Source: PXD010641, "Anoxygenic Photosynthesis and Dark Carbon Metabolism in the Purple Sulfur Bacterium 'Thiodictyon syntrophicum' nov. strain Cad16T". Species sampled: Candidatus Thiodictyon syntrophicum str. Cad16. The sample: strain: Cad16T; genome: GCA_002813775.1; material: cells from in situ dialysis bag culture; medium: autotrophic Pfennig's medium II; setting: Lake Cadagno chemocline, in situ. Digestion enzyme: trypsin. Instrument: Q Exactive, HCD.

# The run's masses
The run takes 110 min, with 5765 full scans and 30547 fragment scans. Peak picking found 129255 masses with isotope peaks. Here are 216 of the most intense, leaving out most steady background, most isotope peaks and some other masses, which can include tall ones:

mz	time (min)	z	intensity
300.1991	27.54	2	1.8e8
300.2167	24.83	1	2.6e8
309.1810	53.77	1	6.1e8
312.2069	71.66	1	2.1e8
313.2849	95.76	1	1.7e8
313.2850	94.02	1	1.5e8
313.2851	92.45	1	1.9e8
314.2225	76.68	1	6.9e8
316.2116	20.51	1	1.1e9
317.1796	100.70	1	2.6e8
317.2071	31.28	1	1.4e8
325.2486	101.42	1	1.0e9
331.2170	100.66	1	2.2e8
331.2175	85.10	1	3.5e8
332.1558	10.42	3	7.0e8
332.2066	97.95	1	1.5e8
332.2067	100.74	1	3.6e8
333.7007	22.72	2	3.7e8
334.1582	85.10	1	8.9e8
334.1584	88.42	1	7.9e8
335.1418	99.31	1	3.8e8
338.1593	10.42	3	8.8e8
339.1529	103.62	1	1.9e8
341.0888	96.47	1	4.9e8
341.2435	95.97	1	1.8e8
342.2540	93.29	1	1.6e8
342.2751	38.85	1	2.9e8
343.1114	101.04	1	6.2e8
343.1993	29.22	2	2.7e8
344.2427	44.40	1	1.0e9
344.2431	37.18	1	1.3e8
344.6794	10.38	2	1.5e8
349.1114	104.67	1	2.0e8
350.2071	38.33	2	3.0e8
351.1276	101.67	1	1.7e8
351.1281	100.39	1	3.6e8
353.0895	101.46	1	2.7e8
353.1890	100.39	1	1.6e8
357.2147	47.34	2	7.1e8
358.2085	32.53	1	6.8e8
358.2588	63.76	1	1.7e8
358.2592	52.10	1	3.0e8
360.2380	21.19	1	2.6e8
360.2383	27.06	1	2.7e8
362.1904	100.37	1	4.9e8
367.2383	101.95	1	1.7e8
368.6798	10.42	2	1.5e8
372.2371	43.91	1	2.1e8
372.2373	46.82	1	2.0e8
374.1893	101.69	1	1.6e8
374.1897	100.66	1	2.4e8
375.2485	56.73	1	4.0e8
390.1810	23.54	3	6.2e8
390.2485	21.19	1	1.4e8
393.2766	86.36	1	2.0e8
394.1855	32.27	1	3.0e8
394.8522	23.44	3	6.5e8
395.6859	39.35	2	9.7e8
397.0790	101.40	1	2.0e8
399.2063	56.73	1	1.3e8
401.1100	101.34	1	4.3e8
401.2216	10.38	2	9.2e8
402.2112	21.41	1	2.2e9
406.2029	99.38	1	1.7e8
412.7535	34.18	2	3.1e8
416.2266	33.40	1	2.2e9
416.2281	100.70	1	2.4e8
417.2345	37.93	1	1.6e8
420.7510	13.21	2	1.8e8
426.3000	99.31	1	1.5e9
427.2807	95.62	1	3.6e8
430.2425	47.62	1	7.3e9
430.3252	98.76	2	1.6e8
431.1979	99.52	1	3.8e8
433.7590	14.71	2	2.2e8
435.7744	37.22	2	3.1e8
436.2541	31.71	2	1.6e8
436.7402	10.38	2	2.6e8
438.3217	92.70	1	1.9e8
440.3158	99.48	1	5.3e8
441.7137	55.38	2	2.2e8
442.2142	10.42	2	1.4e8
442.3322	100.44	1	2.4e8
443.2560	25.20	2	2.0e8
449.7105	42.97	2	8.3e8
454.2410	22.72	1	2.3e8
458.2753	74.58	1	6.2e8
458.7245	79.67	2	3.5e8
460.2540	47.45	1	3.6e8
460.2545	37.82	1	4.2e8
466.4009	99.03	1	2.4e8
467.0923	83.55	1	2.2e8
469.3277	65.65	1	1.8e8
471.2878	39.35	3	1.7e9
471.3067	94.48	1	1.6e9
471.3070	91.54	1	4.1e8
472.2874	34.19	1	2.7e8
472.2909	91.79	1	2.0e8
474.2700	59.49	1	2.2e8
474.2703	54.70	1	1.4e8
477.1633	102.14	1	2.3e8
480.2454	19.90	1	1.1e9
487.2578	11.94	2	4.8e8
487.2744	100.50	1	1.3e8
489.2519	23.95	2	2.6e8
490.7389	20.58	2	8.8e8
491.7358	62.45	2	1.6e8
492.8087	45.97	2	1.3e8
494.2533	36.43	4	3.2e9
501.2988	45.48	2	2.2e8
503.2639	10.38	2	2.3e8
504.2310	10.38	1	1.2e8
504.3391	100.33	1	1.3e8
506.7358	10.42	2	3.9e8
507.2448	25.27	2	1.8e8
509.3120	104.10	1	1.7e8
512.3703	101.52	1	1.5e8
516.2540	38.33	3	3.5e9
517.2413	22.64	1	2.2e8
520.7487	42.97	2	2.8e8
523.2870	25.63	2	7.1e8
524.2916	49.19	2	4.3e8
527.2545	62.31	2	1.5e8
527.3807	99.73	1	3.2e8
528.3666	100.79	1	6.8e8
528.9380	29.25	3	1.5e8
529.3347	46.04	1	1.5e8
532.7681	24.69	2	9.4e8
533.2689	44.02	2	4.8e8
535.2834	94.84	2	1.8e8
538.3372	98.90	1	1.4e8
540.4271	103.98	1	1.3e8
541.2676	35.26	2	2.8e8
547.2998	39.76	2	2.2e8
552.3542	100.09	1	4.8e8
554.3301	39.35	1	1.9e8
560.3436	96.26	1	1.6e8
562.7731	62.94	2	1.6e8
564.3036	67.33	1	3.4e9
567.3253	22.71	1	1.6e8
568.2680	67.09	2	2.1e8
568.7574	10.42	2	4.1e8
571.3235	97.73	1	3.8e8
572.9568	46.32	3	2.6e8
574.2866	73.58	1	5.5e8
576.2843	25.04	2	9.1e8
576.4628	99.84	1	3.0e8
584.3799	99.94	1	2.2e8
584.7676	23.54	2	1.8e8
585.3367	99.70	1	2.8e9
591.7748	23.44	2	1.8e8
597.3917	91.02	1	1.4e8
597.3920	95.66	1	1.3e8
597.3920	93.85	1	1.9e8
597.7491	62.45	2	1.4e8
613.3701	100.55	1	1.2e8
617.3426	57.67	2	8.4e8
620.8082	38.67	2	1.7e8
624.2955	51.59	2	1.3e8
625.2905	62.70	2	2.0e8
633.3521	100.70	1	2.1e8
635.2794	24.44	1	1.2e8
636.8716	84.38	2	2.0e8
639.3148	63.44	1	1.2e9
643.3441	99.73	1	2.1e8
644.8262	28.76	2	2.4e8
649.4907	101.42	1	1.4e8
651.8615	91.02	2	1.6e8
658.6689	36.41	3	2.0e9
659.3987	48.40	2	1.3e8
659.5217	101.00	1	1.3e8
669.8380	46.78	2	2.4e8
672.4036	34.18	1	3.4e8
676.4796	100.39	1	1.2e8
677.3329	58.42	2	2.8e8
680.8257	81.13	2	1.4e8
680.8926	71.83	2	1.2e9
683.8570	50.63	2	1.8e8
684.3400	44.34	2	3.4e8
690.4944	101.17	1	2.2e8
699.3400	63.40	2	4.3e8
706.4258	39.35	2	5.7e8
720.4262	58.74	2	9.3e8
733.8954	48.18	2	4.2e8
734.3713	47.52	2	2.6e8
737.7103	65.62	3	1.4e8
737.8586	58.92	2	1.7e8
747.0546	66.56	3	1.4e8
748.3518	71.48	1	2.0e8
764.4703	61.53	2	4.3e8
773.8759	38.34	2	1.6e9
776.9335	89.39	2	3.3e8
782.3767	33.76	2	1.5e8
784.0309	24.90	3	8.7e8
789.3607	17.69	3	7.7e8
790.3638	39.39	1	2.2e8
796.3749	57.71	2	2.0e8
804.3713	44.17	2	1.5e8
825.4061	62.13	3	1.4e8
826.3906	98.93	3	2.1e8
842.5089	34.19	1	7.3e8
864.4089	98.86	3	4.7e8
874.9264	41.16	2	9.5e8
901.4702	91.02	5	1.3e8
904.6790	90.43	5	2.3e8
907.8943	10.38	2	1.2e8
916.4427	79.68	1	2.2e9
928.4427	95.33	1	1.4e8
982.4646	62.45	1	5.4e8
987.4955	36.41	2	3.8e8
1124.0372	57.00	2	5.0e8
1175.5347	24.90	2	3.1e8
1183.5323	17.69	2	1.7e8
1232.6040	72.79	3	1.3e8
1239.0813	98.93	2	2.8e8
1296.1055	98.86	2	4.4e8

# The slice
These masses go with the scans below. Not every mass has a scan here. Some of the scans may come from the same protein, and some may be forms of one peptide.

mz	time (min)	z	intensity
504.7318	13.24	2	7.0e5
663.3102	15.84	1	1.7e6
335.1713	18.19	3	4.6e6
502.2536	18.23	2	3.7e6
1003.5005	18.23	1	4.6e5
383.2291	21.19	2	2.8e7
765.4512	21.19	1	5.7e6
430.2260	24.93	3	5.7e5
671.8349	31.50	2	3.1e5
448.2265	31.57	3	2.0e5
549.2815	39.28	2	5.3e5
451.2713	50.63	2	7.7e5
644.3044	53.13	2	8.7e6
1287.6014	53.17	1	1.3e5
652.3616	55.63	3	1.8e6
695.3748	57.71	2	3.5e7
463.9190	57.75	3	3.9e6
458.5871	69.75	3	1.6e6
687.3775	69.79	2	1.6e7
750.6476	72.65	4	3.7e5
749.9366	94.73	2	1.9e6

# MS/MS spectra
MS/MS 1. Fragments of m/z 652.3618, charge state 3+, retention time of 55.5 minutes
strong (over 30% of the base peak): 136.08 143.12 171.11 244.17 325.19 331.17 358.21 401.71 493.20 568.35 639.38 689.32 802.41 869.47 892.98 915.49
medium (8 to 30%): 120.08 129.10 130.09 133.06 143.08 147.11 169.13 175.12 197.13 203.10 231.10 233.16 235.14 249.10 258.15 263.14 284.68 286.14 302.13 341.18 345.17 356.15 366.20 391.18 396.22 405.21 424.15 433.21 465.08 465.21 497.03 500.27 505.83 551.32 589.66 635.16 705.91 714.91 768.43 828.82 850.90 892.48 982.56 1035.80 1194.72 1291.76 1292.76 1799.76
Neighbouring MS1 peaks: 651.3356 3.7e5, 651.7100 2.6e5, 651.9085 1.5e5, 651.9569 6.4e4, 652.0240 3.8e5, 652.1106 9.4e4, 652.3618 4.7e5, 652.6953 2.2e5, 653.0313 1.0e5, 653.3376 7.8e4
Top candidate: unknown

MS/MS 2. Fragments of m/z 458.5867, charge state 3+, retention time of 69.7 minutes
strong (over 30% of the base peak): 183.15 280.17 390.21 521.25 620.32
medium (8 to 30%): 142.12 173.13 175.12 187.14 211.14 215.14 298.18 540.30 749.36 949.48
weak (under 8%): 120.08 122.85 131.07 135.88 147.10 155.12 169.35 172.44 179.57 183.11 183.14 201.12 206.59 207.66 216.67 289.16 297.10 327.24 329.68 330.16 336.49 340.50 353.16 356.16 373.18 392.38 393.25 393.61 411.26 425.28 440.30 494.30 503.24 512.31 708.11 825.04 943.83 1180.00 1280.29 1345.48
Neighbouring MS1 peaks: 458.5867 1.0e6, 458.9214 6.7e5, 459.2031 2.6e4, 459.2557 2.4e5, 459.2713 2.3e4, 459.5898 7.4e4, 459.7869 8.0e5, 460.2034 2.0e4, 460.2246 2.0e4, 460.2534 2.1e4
Top candidate: ITPLSLEVMTNR
Estimated probability: 0.99
Source protein: Fructose-1,6-bisphosphate aldolase (THSYN_04835, A0A2K8U429, Candidatus Thiodictyon)
Peak identities: y1 175.12 | y2 289.16 | y3 390.21 | y4 521.25 | y5 620.32 | y6 749.36 | y8 949.48 | b2 215.14 | b4 425.28 | b5 512.31 | y3-NH3 373.18 | y4-H2O 503.24 | b5-H2O 494.30 | a2 187.14 | internal-LS-CO 173.13 | internal-LS-H2O 183.11 | internal-PL-CO 183.15 | internal-LS 201.12 | internal-PL 211.14 | internal-PLS-H2O 280.17 | internal-PLS 298.18 | internal-SLE 330.16 | internal-PLSL 411.26 | internal-PLSLE 540.30

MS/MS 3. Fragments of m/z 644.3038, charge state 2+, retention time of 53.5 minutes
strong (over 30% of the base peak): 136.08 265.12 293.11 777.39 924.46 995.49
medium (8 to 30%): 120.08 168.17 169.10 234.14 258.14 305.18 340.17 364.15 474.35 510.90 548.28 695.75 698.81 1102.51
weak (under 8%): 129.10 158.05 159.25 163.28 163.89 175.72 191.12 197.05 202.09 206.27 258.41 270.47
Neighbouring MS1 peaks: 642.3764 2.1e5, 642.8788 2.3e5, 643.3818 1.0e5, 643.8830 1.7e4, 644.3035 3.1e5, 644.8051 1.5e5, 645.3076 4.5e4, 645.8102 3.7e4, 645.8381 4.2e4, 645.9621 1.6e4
Top candidate: YEAFGTAGWASK
Estimated probability: 0.99
Source protein: Fructose-1,6-bisphosphate aldolase (THSYN_04835, A0A2K8U429, Candidatus Thiodictyon)
Peak identities: y2 234.14 | y3 305.18 | y5 548.28 | y8 777.39 | y9 924.46 | y10 995.49 | b2 293.11 | b3 364.15 | y1-H2O 129.10 | a2 265.12 | imm. F 120.08 | imm. Y 136.08

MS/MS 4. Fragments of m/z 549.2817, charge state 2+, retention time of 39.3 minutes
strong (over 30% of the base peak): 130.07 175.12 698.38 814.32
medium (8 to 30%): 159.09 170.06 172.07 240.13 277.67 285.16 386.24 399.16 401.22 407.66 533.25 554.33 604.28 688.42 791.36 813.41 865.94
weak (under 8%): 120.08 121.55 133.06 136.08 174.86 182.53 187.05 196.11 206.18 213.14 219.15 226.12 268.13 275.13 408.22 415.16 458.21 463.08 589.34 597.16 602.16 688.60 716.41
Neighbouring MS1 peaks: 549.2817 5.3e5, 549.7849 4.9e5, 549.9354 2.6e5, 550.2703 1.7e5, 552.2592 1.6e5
Top candidate: NGLDPSIPER
Estimated probability: 0.75
Other possibilities: another sequence or form 0.25
Source protein: Glutamine-dependent NAD(+) synthetase (nadE, A0A2K8U235, Candidatus Thiodictyon), if the peptide is right
Peak identities: y1 175.12 | y3 401.22 | y6 698.38 | y7 813.41 | b2 172.07 | b3 285.16 | b3-NH3 268.13

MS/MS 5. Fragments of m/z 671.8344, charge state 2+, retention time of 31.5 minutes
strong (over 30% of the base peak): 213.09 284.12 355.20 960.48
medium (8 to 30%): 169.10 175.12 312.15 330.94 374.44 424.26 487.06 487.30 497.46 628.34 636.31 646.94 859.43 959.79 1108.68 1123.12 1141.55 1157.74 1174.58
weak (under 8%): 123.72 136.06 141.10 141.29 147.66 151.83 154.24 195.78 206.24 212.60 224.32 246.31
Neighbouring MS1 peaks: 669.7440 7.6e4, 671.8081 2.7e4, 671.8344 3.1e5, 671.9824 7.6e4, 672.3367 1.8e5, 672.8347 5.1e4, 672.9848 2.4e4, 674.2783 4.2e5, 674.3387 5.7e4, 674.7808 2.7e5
Top candidate: APDVTEENIQAR
Estimated probability: 0.99
Source protein: Glutamine-dependent NAD(+) synthetase (nadE, A0A2K8U235, Candidatus Thiodictyon)
Peak identities: y1 175.12 | y4 487.30 | y7 859.43 | y8 960.48 | y10 1174.58 | y11^2 636.31 | b2 169.10 | b3 284.12 | a2 141.10 | internal-PD 213.09 | internal-PDV 312.15

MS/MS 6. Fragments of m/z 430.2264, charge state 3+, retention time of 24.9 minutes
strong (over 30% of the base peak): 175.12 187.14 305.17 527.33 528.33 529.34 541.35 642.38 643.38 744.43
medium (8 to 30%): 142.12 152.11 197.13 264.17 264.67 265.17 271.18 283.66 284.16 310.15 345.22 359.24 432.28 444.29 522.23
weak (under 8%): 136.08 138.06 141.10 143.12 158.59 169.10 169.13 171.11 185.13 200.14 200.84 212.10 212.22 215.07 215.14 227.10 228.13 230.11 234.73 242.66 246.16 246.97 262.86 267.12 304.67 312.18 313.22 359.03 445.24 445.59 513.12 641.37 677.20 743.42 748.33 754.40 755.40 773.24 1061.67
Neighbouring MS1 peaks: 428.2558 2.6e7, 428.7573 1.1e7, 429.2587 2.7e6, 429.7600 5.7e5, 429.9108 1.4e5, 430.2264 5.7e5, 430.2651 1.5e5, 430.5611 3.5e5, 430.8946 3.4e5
Top candidate: TAHPDPEPVGLR
Estimated probability: 0.99
Source protein: Cytoskeleton protein RodZ-like C-terminal domain-containing protein (THSYN_07560, A0A2K8U5G2, Candidatus Thiodictyon)
Peak identities: y1 175.12 | y3 345.22 | y4 444.29 | y5 541.35 | y5^2 271.18 | b3 310.15 | b5 522.23 | b7 748.33

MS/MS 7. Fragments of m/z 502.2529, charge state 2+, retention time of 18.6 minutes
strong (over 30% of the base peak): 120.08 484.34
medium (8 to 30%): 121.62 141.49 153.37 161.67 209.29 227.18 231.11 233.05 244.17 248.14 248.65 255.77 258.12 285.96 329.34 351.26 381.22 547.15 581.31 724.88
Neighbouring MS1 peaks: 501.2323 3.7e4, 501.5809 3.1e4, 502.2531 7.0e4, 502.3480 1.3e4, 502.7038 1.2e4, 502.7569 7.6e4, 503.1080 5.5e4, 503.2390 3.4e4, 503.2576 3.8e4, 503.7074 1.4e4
Top candidate: QFFAEHPK
Estimated probability: 0.90
Source protein: Fructose-1,6-bisphosphate aldolase (THSYN_04835, A0A2K8U429, Candidatus Thiodictyon)
Peak identities: y2 244.17 | y3 381.22 | y5 581.31 | b2-H2O 258.12 | a2 248.14 | imm. F 120.08

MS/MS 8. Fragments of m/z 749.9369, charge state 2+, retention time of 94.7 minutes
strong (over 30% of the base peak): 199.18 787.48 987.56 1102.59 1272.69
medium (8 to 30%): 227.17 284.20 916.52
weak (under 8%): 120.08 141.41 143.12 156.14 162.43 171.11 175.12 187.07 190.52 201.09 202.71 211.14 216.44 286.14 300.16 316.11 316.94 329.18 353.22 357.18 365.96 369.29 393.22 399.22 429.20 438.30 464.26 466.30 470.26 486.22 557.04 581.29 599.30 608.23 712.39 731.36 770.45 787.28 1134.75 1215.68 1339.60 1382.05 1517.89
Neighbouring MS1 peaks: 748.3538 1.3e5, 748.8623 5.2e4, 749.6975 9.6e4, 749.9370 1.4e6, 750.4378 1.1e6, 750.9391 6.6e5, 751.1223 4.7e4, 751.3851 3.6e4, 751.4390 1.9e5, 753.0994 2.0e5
Top candidate: LLGLDAEPLIAAFR
Estimated probability: 0.99
Source protein: Cytoskeleton protein RodZ-like C-terminal domain-containing protein (THSYN_07560, A0A2K8U5G2, Candidatus Thiodictyon)
Peak identities: y1 175.12 | y3 393.22 | y4 464.26 | y7 787.48 | y8 916.52 | y9 987.56 | y10 1102.59 | y11 1215.68 | y12 1272.69 | b2 227.17 | b3 284.20 | b7 712.39 | y7-NH3 770.45 | a2 199.18 | internal-LG-CO 143.12 | internal-LG 171.11 | internal-DA 187.07 | internal-AE 201.09 | internal-PL 211.14 | internal-GLD 286.14 | internal-LDA 300.16 | internal-DAE 316.11 | internal-GLDA 357.18 | internal-LGLD 399.22 | internal-LDAE 429.20 | internal-PLIAA 466.30 | imm. F 120.08

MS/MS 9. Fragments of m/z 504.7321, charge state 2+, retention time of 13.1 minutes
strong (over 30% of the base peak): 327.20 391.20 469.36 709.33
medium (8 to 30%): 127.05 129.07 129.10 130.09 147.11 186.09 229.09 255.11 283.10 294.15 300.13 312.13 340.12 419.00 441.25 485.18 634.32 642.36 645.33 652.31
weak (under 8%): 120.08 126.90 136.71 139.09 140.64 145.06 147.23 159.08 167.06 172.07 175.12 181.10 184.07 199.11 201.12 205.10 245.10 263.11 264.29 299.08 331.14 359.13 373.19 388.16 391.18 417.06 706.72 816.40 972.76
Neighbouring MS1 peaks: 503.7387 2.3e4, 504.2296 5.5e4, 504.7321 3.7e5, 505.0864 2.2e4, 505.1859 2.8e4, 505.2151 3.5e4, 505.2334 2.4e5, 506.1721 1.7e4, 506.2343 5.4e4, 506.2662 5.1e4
Top candidate: AGGNGFNPM(ox)K
Estimated probability: 0.99
Source protein: Uncharacterized protein (THSYN_24615, A0A2K8UDZ4, Candidatus Thiodictyon)
Peak identities: y1 147.11 | y2 294.15 | y3 391.20 | y5 652.31 | y6 709.33 | b2 129.07 | b3 186.09 | b4 300.13 | y1-H2O 129.10 | y1-NH3 130.09 | y3-CH4SO 327.20 | y3-H2O 373.19 | y4-CH4SO 441.25 | y6-CH4SO 645.33 | y8-CH4SO 816.40 | b4-NH3 283.10 | b5-NH3 340.12 | internal-GN 172.07 | internal-GF 205.10 | internal-GGN 229.09 | internal-PM(ox) 245.10 | imm. F 120.08

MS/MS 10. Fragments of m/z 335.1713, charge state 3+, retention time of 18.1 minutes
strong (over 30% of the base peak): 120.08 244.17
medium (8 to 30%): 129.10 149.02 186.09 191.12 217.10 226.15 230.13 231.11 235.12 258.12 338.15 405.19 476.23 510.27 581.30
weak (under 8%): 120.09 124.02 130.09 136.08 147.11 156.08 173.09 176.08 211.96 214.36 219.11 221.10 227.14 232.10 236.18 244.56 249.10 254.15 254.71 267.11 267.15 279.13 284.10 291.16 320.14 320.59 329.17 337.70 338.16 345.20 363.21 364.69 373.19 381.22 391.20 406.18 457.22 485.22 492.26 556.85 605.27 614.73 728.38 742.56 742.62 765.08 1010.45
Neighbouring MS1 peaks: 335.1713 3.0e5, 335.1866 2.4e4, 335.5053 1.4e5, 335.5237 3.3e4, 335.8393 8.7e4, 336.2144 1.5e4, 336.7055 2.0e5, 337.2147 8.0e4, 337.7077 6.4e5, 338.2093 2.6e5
Same neutral mass as scan 7, in a different charge state. Recurring here: that scan's y2, y3 and y5.
Top candidate: QFFAEHPK
Estimated probability: 0.99
Source protein: Fructose-1,6-bisphosphate aldolase (THSYN_04835, A0A2K8U429, Candidatus Thiodictyon)
Peak identities: y1 147.11 | y2 244.17 | y3 381.22 | y3^2 191.12 | y4 510.27 | y5 581.30 | y5^2 291.16 | y6 728.38 | y6^2 364.69 | y1-H2O 129.10 | y1-NH3 130.09 | y2-H2O 226.15 | y2-NH3 227.14 | y3-H2O 363.21 | y4-H2O 492.26 | b2-H2O 258.12 | b3-H2O 405.19 | b3-NH3 406.18 | b4-H2O 476.23 | b5-H2O 605.27 | precursor-H2O^3 329.17 | internal-FA 219.11 | internal-HP 235.12 | internal-EH-H2O 249.10 | internal-EH 267.11 | internal-AEH-H2O 320.14 | internal-AEH 338.15 | internal-FAEH 485.22 | imm. F 120.08

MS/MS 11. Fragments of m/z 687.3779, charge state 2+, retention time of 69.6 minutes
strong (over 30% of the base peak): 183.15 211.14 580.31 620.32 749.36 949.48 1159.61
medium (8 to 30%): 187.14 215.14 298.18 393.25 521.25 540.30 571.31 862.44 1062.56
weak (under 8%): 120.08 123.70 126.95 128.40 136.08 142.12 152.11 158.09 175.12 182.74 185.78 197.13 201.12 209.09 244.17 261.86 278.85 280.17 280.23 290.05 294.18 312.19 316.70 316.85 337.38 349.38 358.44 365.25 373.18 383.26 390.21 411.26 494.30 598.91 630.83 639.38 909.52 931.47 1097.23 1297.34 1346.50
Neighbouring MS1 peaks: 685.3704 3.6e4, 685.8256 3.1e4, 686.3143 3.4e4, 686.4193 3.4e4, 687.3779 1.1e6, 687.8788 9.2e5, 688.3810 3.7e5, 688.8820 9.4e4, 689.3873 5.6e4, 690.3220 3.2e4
The same neutral mass as scan 2, at another charge and at about the same time. Recurring here: scan 2's b2, y1, y3, y4, y5, y6 and y8.
Top candidate: ITPLSLEVMTNR
Estimated probability: 0.99
Source protein: Fructose-1,6-bisphosphate aldolase (THSYN_04835, A0A2K8U429, Candidatus Thiodictyon)
Peak identities: y1 175.12 | y3 390.21 | y4 521.25 | y5 620.32 | y6 749.36 | y7 862.44 | y8 949.48 | y9 1062.56 | y10 1159.61 | y10^2 580.31 | y11^2 630.83 | b2 215.14 | b3 312.19 | y1-NH3 158.09 | y3-NH3 373.18 | y8-H2O 931.47 | y10-H2O^2 571.31 | b2-H2O 197.13 | b3-H2O 294.18 | b5-H2O 494.30 | a2 187.14 | internal-PL-CO 183.15 | internal-LS 201.12 | internal-PL 211.14 | internal-PLS-H2O 280.17 | internal-PLS 298.18 | internal-PLSL 411.26 | internal-PLSLE 540.30 | internal-PLSLEV 639.38

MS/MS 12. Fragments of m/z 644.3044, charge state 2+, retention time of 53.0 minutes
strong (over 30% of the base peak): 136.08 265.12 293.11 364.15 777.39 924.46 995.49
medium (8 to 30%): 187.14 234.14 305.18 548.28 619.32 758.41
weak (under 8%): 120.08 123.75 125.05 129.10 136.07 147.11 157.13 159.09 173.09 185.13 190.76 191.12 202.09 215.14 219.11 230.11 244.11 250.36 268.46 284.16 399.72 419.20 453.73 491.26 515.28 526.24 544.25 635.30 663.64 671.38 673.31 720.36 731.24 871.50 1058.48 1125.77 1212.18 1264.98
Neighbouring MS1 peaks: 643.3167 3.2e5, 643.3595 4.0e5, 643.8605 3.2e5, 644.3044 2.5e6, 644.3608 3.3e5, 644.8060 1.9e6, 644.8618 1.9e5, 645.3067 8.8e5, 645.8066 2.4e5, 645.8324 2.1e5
The same precursor as scan 3. Shared peaks include scan 3's b2, b3, y2, y3, y5, y8, y9 and y10.
Top candidate: YEAFGTAGWASK
Estimated probability: 0.99
Source protein: Fructose-1,6-bisphosphate aldolase (THSYN_04835, A0A2K8U429, Candidatus Thiodictyon)
Peak identities: y1 147.11 | y2 234.14 | y3 305.18 | y4 491.26 | y5 548.28 | y6 619.32 | y7 720.36 | y8 777.39 | y9 924.46 | y10 995.49 | b2 293.11 | b3 364.15 | y1-H2O 129.10 | y9-H2O^2 453.73 | a2 265.12 | precursor-H2O^2 635.30 | internal-TA 173.09 | internal-AF-CO 191.12 | internal-AF 219.11 | internal-GTA 230.11 | internal-GW 244.11 | imm. F 120.08 | imm. Y 136.08 | imm. W 159.09

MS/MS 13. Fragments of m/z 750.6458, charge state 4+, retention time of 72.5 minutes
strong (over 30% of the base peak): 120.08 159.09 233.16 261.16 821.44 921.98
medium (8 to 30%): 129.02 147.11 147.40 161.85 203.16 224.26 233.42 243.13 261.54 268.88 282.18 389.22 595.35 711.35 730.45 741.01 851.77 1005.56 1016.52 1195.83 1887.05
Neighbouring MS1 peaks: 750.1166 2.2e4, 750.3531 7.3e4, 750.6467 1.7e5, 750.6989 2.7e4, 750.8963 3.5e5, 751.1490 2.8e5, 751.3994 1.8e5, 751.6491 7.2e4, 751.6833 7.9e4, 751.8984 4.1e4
Top candidate: FLQLLETGQQGPDHPVHPAIPETAYLK
Estimated probability: 0.60
Other possibilities: another sequence or form 0.40
Source protein: rRNA large subunit methyltransferase I (THSYN_09565, A0A2K8U6L3, Candidatus Thiodictyon), if the peptide is right
Peak identities: y1 147.11 | y5 595.35 | y7 821.44 | y9 1005.56 | b2 261.16 | b3 389.22 | a2 233.16 | internal-LE 243.13 | internal-PAI 282.18 | imm. F 120.08

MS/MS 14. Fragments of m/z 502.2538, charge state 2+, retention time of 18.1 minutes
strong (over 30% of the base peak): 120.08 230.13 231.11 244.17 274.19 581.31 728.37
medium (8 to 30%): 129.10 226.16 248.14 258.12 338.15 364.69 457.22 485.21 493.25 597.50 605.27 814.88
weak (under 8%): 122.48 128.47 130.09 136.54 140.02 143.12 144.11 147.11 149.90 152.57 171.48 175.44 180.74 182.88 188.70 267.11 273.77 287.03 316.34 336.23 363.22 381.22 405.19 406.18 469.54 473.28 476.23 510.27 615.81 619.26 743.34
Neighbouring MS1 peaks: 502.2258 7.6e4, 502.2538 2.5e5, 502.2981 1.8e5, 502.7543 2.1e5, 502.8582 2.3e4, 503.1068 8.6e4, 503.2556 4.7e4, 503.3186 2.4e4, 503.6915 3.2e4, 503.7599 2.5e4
The same neutral mass as scan 10, in a different charge state and at about the same time. The peaks in common include that scan's y1, y2, y3, y4, y5, y6 and y6^2.
Top candidate: QFFAEHPK
Estimated probability: 0.99
Source protein: Fructose-1,6-bisphosphate aldolase (THSYN_04835, A0A2K8U429, Candidatus Thiodictyon)
Peak identities: y1 147.11 | y2 244.17 | y3 381.22 | y4 510.27 | y5 581.31 | y6 728.37 | y6^2 364.69 | y1-H2O 129.10 | y1-NH3 130.09 | y2-H2O 226.16 | y3-H2O 363.22 | b2-H2O 258.12 | b3-H2O 405.19 | b3-NH3 406.18 | b4-H2O 476.23 | b5-H2O 605.27 | a2 248.14 | precursor-H2O^2 493.25 | internal-EH 267.11 | internal-AEH 338.15 | internal-FAEH 485.21 | imm. F 120.08

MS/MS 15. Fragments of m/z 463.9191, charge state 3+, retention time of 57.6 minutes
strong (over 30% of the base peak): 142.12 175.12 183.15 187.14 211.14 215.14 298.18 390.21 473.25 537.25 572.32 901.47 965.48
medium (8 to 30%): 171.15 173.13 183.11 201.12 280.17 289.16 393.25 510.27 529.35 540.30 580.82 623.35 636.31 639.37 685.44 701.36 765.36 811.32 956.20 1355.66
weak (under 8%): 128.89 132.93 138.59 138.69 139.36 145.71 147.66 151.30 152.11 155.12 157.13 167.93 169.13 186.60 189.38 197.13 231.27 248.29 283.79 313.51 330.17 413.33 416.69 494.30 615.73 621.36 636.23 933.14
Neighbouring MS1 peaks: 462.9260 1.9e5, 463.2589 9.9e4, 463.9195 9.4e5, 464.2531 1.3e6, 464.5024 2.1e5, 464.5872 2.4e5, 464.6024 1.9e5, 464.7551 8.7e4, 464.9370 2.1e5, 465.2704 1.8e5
Relative to scan 11, this peptide measures about 15.99 Da heavier. Recurring here: scan 11's b2, y1 and y3. Shifted by that mass: that scan's y4 to 537.25, y5 to 636.31, y6 to 765.36, y8 to 965.48.
Top candidate: ITPLSLEVM(ox)TNR
Estimated probability: 0.99
Source protein: Fructose-1,6-bisphosphate aldolase (THSYN_04835, A0A2K8U429, Candidatus Thiodictyon)
Peak identities: y1 175.12 | y2 289.16 | y3 390.21 | y4 537.25 | y5 636.31 | y6 765.36 | y8 965.48 | b2 215.14 | y3-H2O^2 186.60 | y4-CH4SO 473.25 | y5-CH4SO 572.32 | y6-CH4SO 701.36 | y8-CH4SO 901.47 | b2-H2O 197.13 | b5-H2O 494.30 | a2 187.14 | internal-PLS-H2O 280.17 | internal-PLS 298.18 | internal-SLE 330.17 | internal-PLSLE 540.30 | internal-PLSLEV 639.37

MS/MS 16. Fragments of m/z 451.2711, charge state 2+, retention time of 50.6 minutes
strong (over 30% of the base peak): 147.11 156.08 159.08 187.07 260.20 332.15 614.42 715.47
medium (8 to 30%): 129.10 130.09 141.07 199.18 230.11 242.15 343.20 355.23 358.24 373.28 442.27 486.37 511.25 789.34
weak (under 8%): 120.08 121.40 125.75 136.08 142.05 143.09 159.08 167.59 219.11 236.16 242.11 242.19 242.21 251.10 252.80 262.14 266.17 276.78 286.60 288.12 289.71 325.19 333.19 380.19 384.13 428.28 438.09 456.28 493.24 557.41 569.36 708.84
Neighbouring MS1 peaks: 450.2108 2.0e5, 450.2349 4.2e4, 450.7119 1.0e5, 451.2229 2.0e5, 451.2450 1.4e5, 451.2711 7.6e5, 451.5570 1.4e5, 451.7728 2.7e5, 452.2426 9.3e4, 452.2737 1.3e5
Top candidate: DATGALILK
Estimated probability: 0.99
Source protein: Cytoskeleton protein RodZ-like C-terminal domain-containing protein (THSYN_07560, A0A2K8U5G2, Candidatus Thiodictyon)
Peak identities: y1 147.11 | y2 260.20 | y3 373.28 | y4 486.37 | y5 557.41 | y6 614.42 | y7 715.47 | y7^2 358.24 | b2 187.07 | b3 288.12 | y1-H2O 129.10 | y1-NH3 130.09 | y2-H2O 242.19 | b6-H2O 511.25 | a2 159.08 | precursor-H2O^2 442.27 | internal-ATG 230.11 | internal-GAL 242.15 | internal-TGAL 343.20 | internal-GALI 355.23

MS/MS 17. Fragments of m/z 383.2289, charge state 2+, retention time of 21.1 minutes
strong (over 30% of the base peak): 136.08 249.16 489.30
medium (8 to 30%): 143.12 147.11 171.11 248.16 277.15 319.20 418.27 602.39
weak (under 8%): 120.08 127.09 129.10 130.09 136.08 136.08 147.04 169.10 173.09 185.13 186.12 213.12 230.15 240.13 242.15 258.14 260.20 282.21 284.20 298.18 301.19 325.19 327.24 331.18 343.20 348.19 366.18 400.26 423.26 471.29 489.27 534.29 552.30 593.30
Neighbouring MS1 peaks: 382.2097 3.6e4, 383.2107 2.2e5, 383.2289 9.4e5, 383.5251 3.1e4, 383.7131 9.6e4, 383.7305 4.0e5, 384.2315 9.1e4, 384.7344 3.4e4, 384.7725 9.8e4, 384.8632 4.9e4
Top candidate: YLAVATK
Estimated probability: 0.99
Source protein: Fructose-1,6-bisphosphate aldolase (THSYN_04835, A0A2K8U429, Candidatus Thiodictyon)
Peak identities: y1 147.11 | y2 248.16 | y3 319.20 | y4 418.27 | y5 489.30 | y6 602.39 | b2 277.15 | b3 348.19 | y1-H2O 129.10 | y1-NH3 130.09 | y2-H2O 230.15 | y3-H2O 301.19 | y4-H2O 400.26 | y5-H2O 471.29 | a2 249.16 | internal-AV-CO 143.12 | internal-AV 171.11 | internal-AT 173.09 | internal-LA 185.13 | internal-AVA 242.15 | internal-LAV 284.20 | internal-AVAT 343.20 | imm. Y 136.08

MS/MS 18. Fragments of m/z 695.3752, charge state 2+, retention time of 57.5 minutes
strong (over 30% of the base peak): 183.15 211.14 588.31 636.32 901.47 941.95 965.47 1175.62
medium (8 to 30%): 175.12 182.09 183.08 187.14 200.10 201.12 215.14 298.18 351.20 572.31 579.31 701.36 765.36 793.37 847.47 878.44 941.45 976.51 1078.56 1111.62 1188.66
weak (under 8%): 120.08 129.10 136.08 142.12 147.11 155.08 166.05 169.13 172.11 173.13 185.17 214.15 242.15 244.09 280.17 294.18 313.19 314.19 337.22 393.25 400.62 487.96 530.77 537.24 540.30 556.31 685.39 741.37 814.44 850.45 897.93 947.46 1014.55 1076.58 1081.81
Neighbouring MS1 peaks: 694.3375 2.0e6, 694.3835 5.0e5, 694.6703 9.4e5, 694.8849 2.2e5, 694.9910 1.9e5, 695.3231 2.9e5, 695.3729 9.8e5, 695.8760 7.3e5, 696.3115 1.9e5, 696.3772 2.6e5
Same neutral mass as scan 15, at another charge and at about the same time. The peaks in common include that scan's b2, y1, y4, y5, y6 and y8.
Top candidate: ITPLSLEVM(ox)TNR
Estimated probability: 0.99
Source protein: Fructose-1,6-bisphosphate aldolase (THSYN_04835, A0A2K8U429, Candidatus Thiodictyon)
Peak identities: y1 175.12 | y4 537.24 | y5 636.32 | y6 765.36 | y7 878.44 | y8 965.47 | y9 1078.56 | y10 1175.62 | y10^2 588.31 | b2 215.14 | y5-CH4SO 572.31 | y6-CH4SO 701.36 | y7-CH4SO 814.44 | y8-CH4SO 901.47 | y8-H2O 947.46 | y9-CH4SO 1014.55 | y9-H2O^2 530.77 | y10-CH4SO 1111.62 | y10-CH4SO^2 556.31 | y10-H2O^2 579.31 | b3-H2O 294.18 | a2 187.14 | internal-PLS-H2O 280.17 | internal-PLS 298.18 | internal-PLSLE 540.30

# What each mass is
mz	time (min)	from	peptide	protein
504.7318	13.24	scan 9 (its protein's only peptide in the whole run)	AGGNGFNPM(ox)K	Uncharacterized protein (A0A2K8UDZ4) (rests on one peptide)
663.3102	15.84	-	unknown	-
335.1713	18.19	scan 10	QFFAEHPK	Fructose-1,6-bisphosphate aldolase (A0A2K8U429)
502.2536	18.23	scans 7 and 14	QFFAEHPK	Fructose-1,6-bisphosphate aldolase (A0A2K8U429)
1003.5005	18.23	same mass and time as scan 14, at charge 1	QFFAEHPK	Fructose-1,6-bisphosphate aldolase (A0A2K8U429)
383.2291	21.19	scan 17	YLAVATK	Fructose-1,6-bisphosphate aldolase (A0A2K8U429)
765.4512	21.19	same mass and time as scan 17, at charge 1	YLAVATK	Fructose-1,6-bisphosphate aldolase (A0A2K8U429)
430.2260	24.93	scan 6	TAHPDPEPVGLR	Cytoskeleton protein RodZ-like C-terminal domain-containing protein (A0A2K8U5G2)
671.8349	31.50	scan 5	APDVTEENIQAR	nadE
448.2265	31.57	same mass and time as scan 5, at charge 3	APDVTEENIQAR	nadE
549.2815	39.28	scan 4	NGLDPSIPER (uncertain)	nadE, if the peptide is right
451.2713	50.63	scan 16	DATGALILK	Cytoskeleton protein RodZ-like C-terminal domain-containing protein (A0A2K8U5G2)
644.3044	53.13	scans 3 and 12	YEAFGTAGWASK	Fructose-1,6-bisphosphate aldolase (A0A2K8U429)
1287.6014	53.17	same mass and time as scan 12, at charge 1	YEAFGTAGWASK	Fructose-1,6-bisphosphate aldolase (A0A2K8U429)
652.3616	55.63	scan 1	unknown	-
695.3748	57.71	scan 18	ITPLSLEVM(ox)TNR	Fructose-1,6-bisphosphate aldolase (A0A2K8U429)
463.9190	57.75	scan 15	ITPLSLEVM(ox)TNR	Fructose-1,6-bisphosphate aldolase (A0A2K8U429)
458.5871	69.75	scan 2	ITPLSLEVMTNR	Fructose-1,6-bisphosphate aldolase (A0A2K8U429)
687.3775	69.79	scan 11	ITPLSLEVMTNR	Fructose-1,6-bisphosphate aldolase (A0A2K8U429)
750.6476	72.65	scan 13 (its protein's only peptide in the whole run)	FLQLLETGQQGPDHPVHPAIPETAYLK (uncertain)	rRNA large subunit methyltransferase I (A0A2K8U6L3), if the peptide is right (rests on one peptide)
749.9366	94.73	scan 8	LLGLDAEPLIAAFR	Cytoskeleton protein RodZ-like C-terminal domain-containing protein (A0A2K8U5G2)

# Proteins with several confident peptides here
- Scans 2, 3, 7, 10, 11, 12, 14, 15, 17 and 18: 4 peptides of Fructose-1,6-bisphosphate aldolase (THSYN_04835, A0A2K8U429, Candidatus Thiodictyon). These scans cover residues 290-297, 304-310 and 320-343 of its 354 residues.
- Scans 6, 8 and 16: 3 peptides of Cytoskeleton protein RodZ-like C-terminal domain-containing protein (THSYN_07560, A0A2K8U5G2, Candidatus Thiodictyon). These scans cover residues 77-102 and 263-271 of its 328 residues.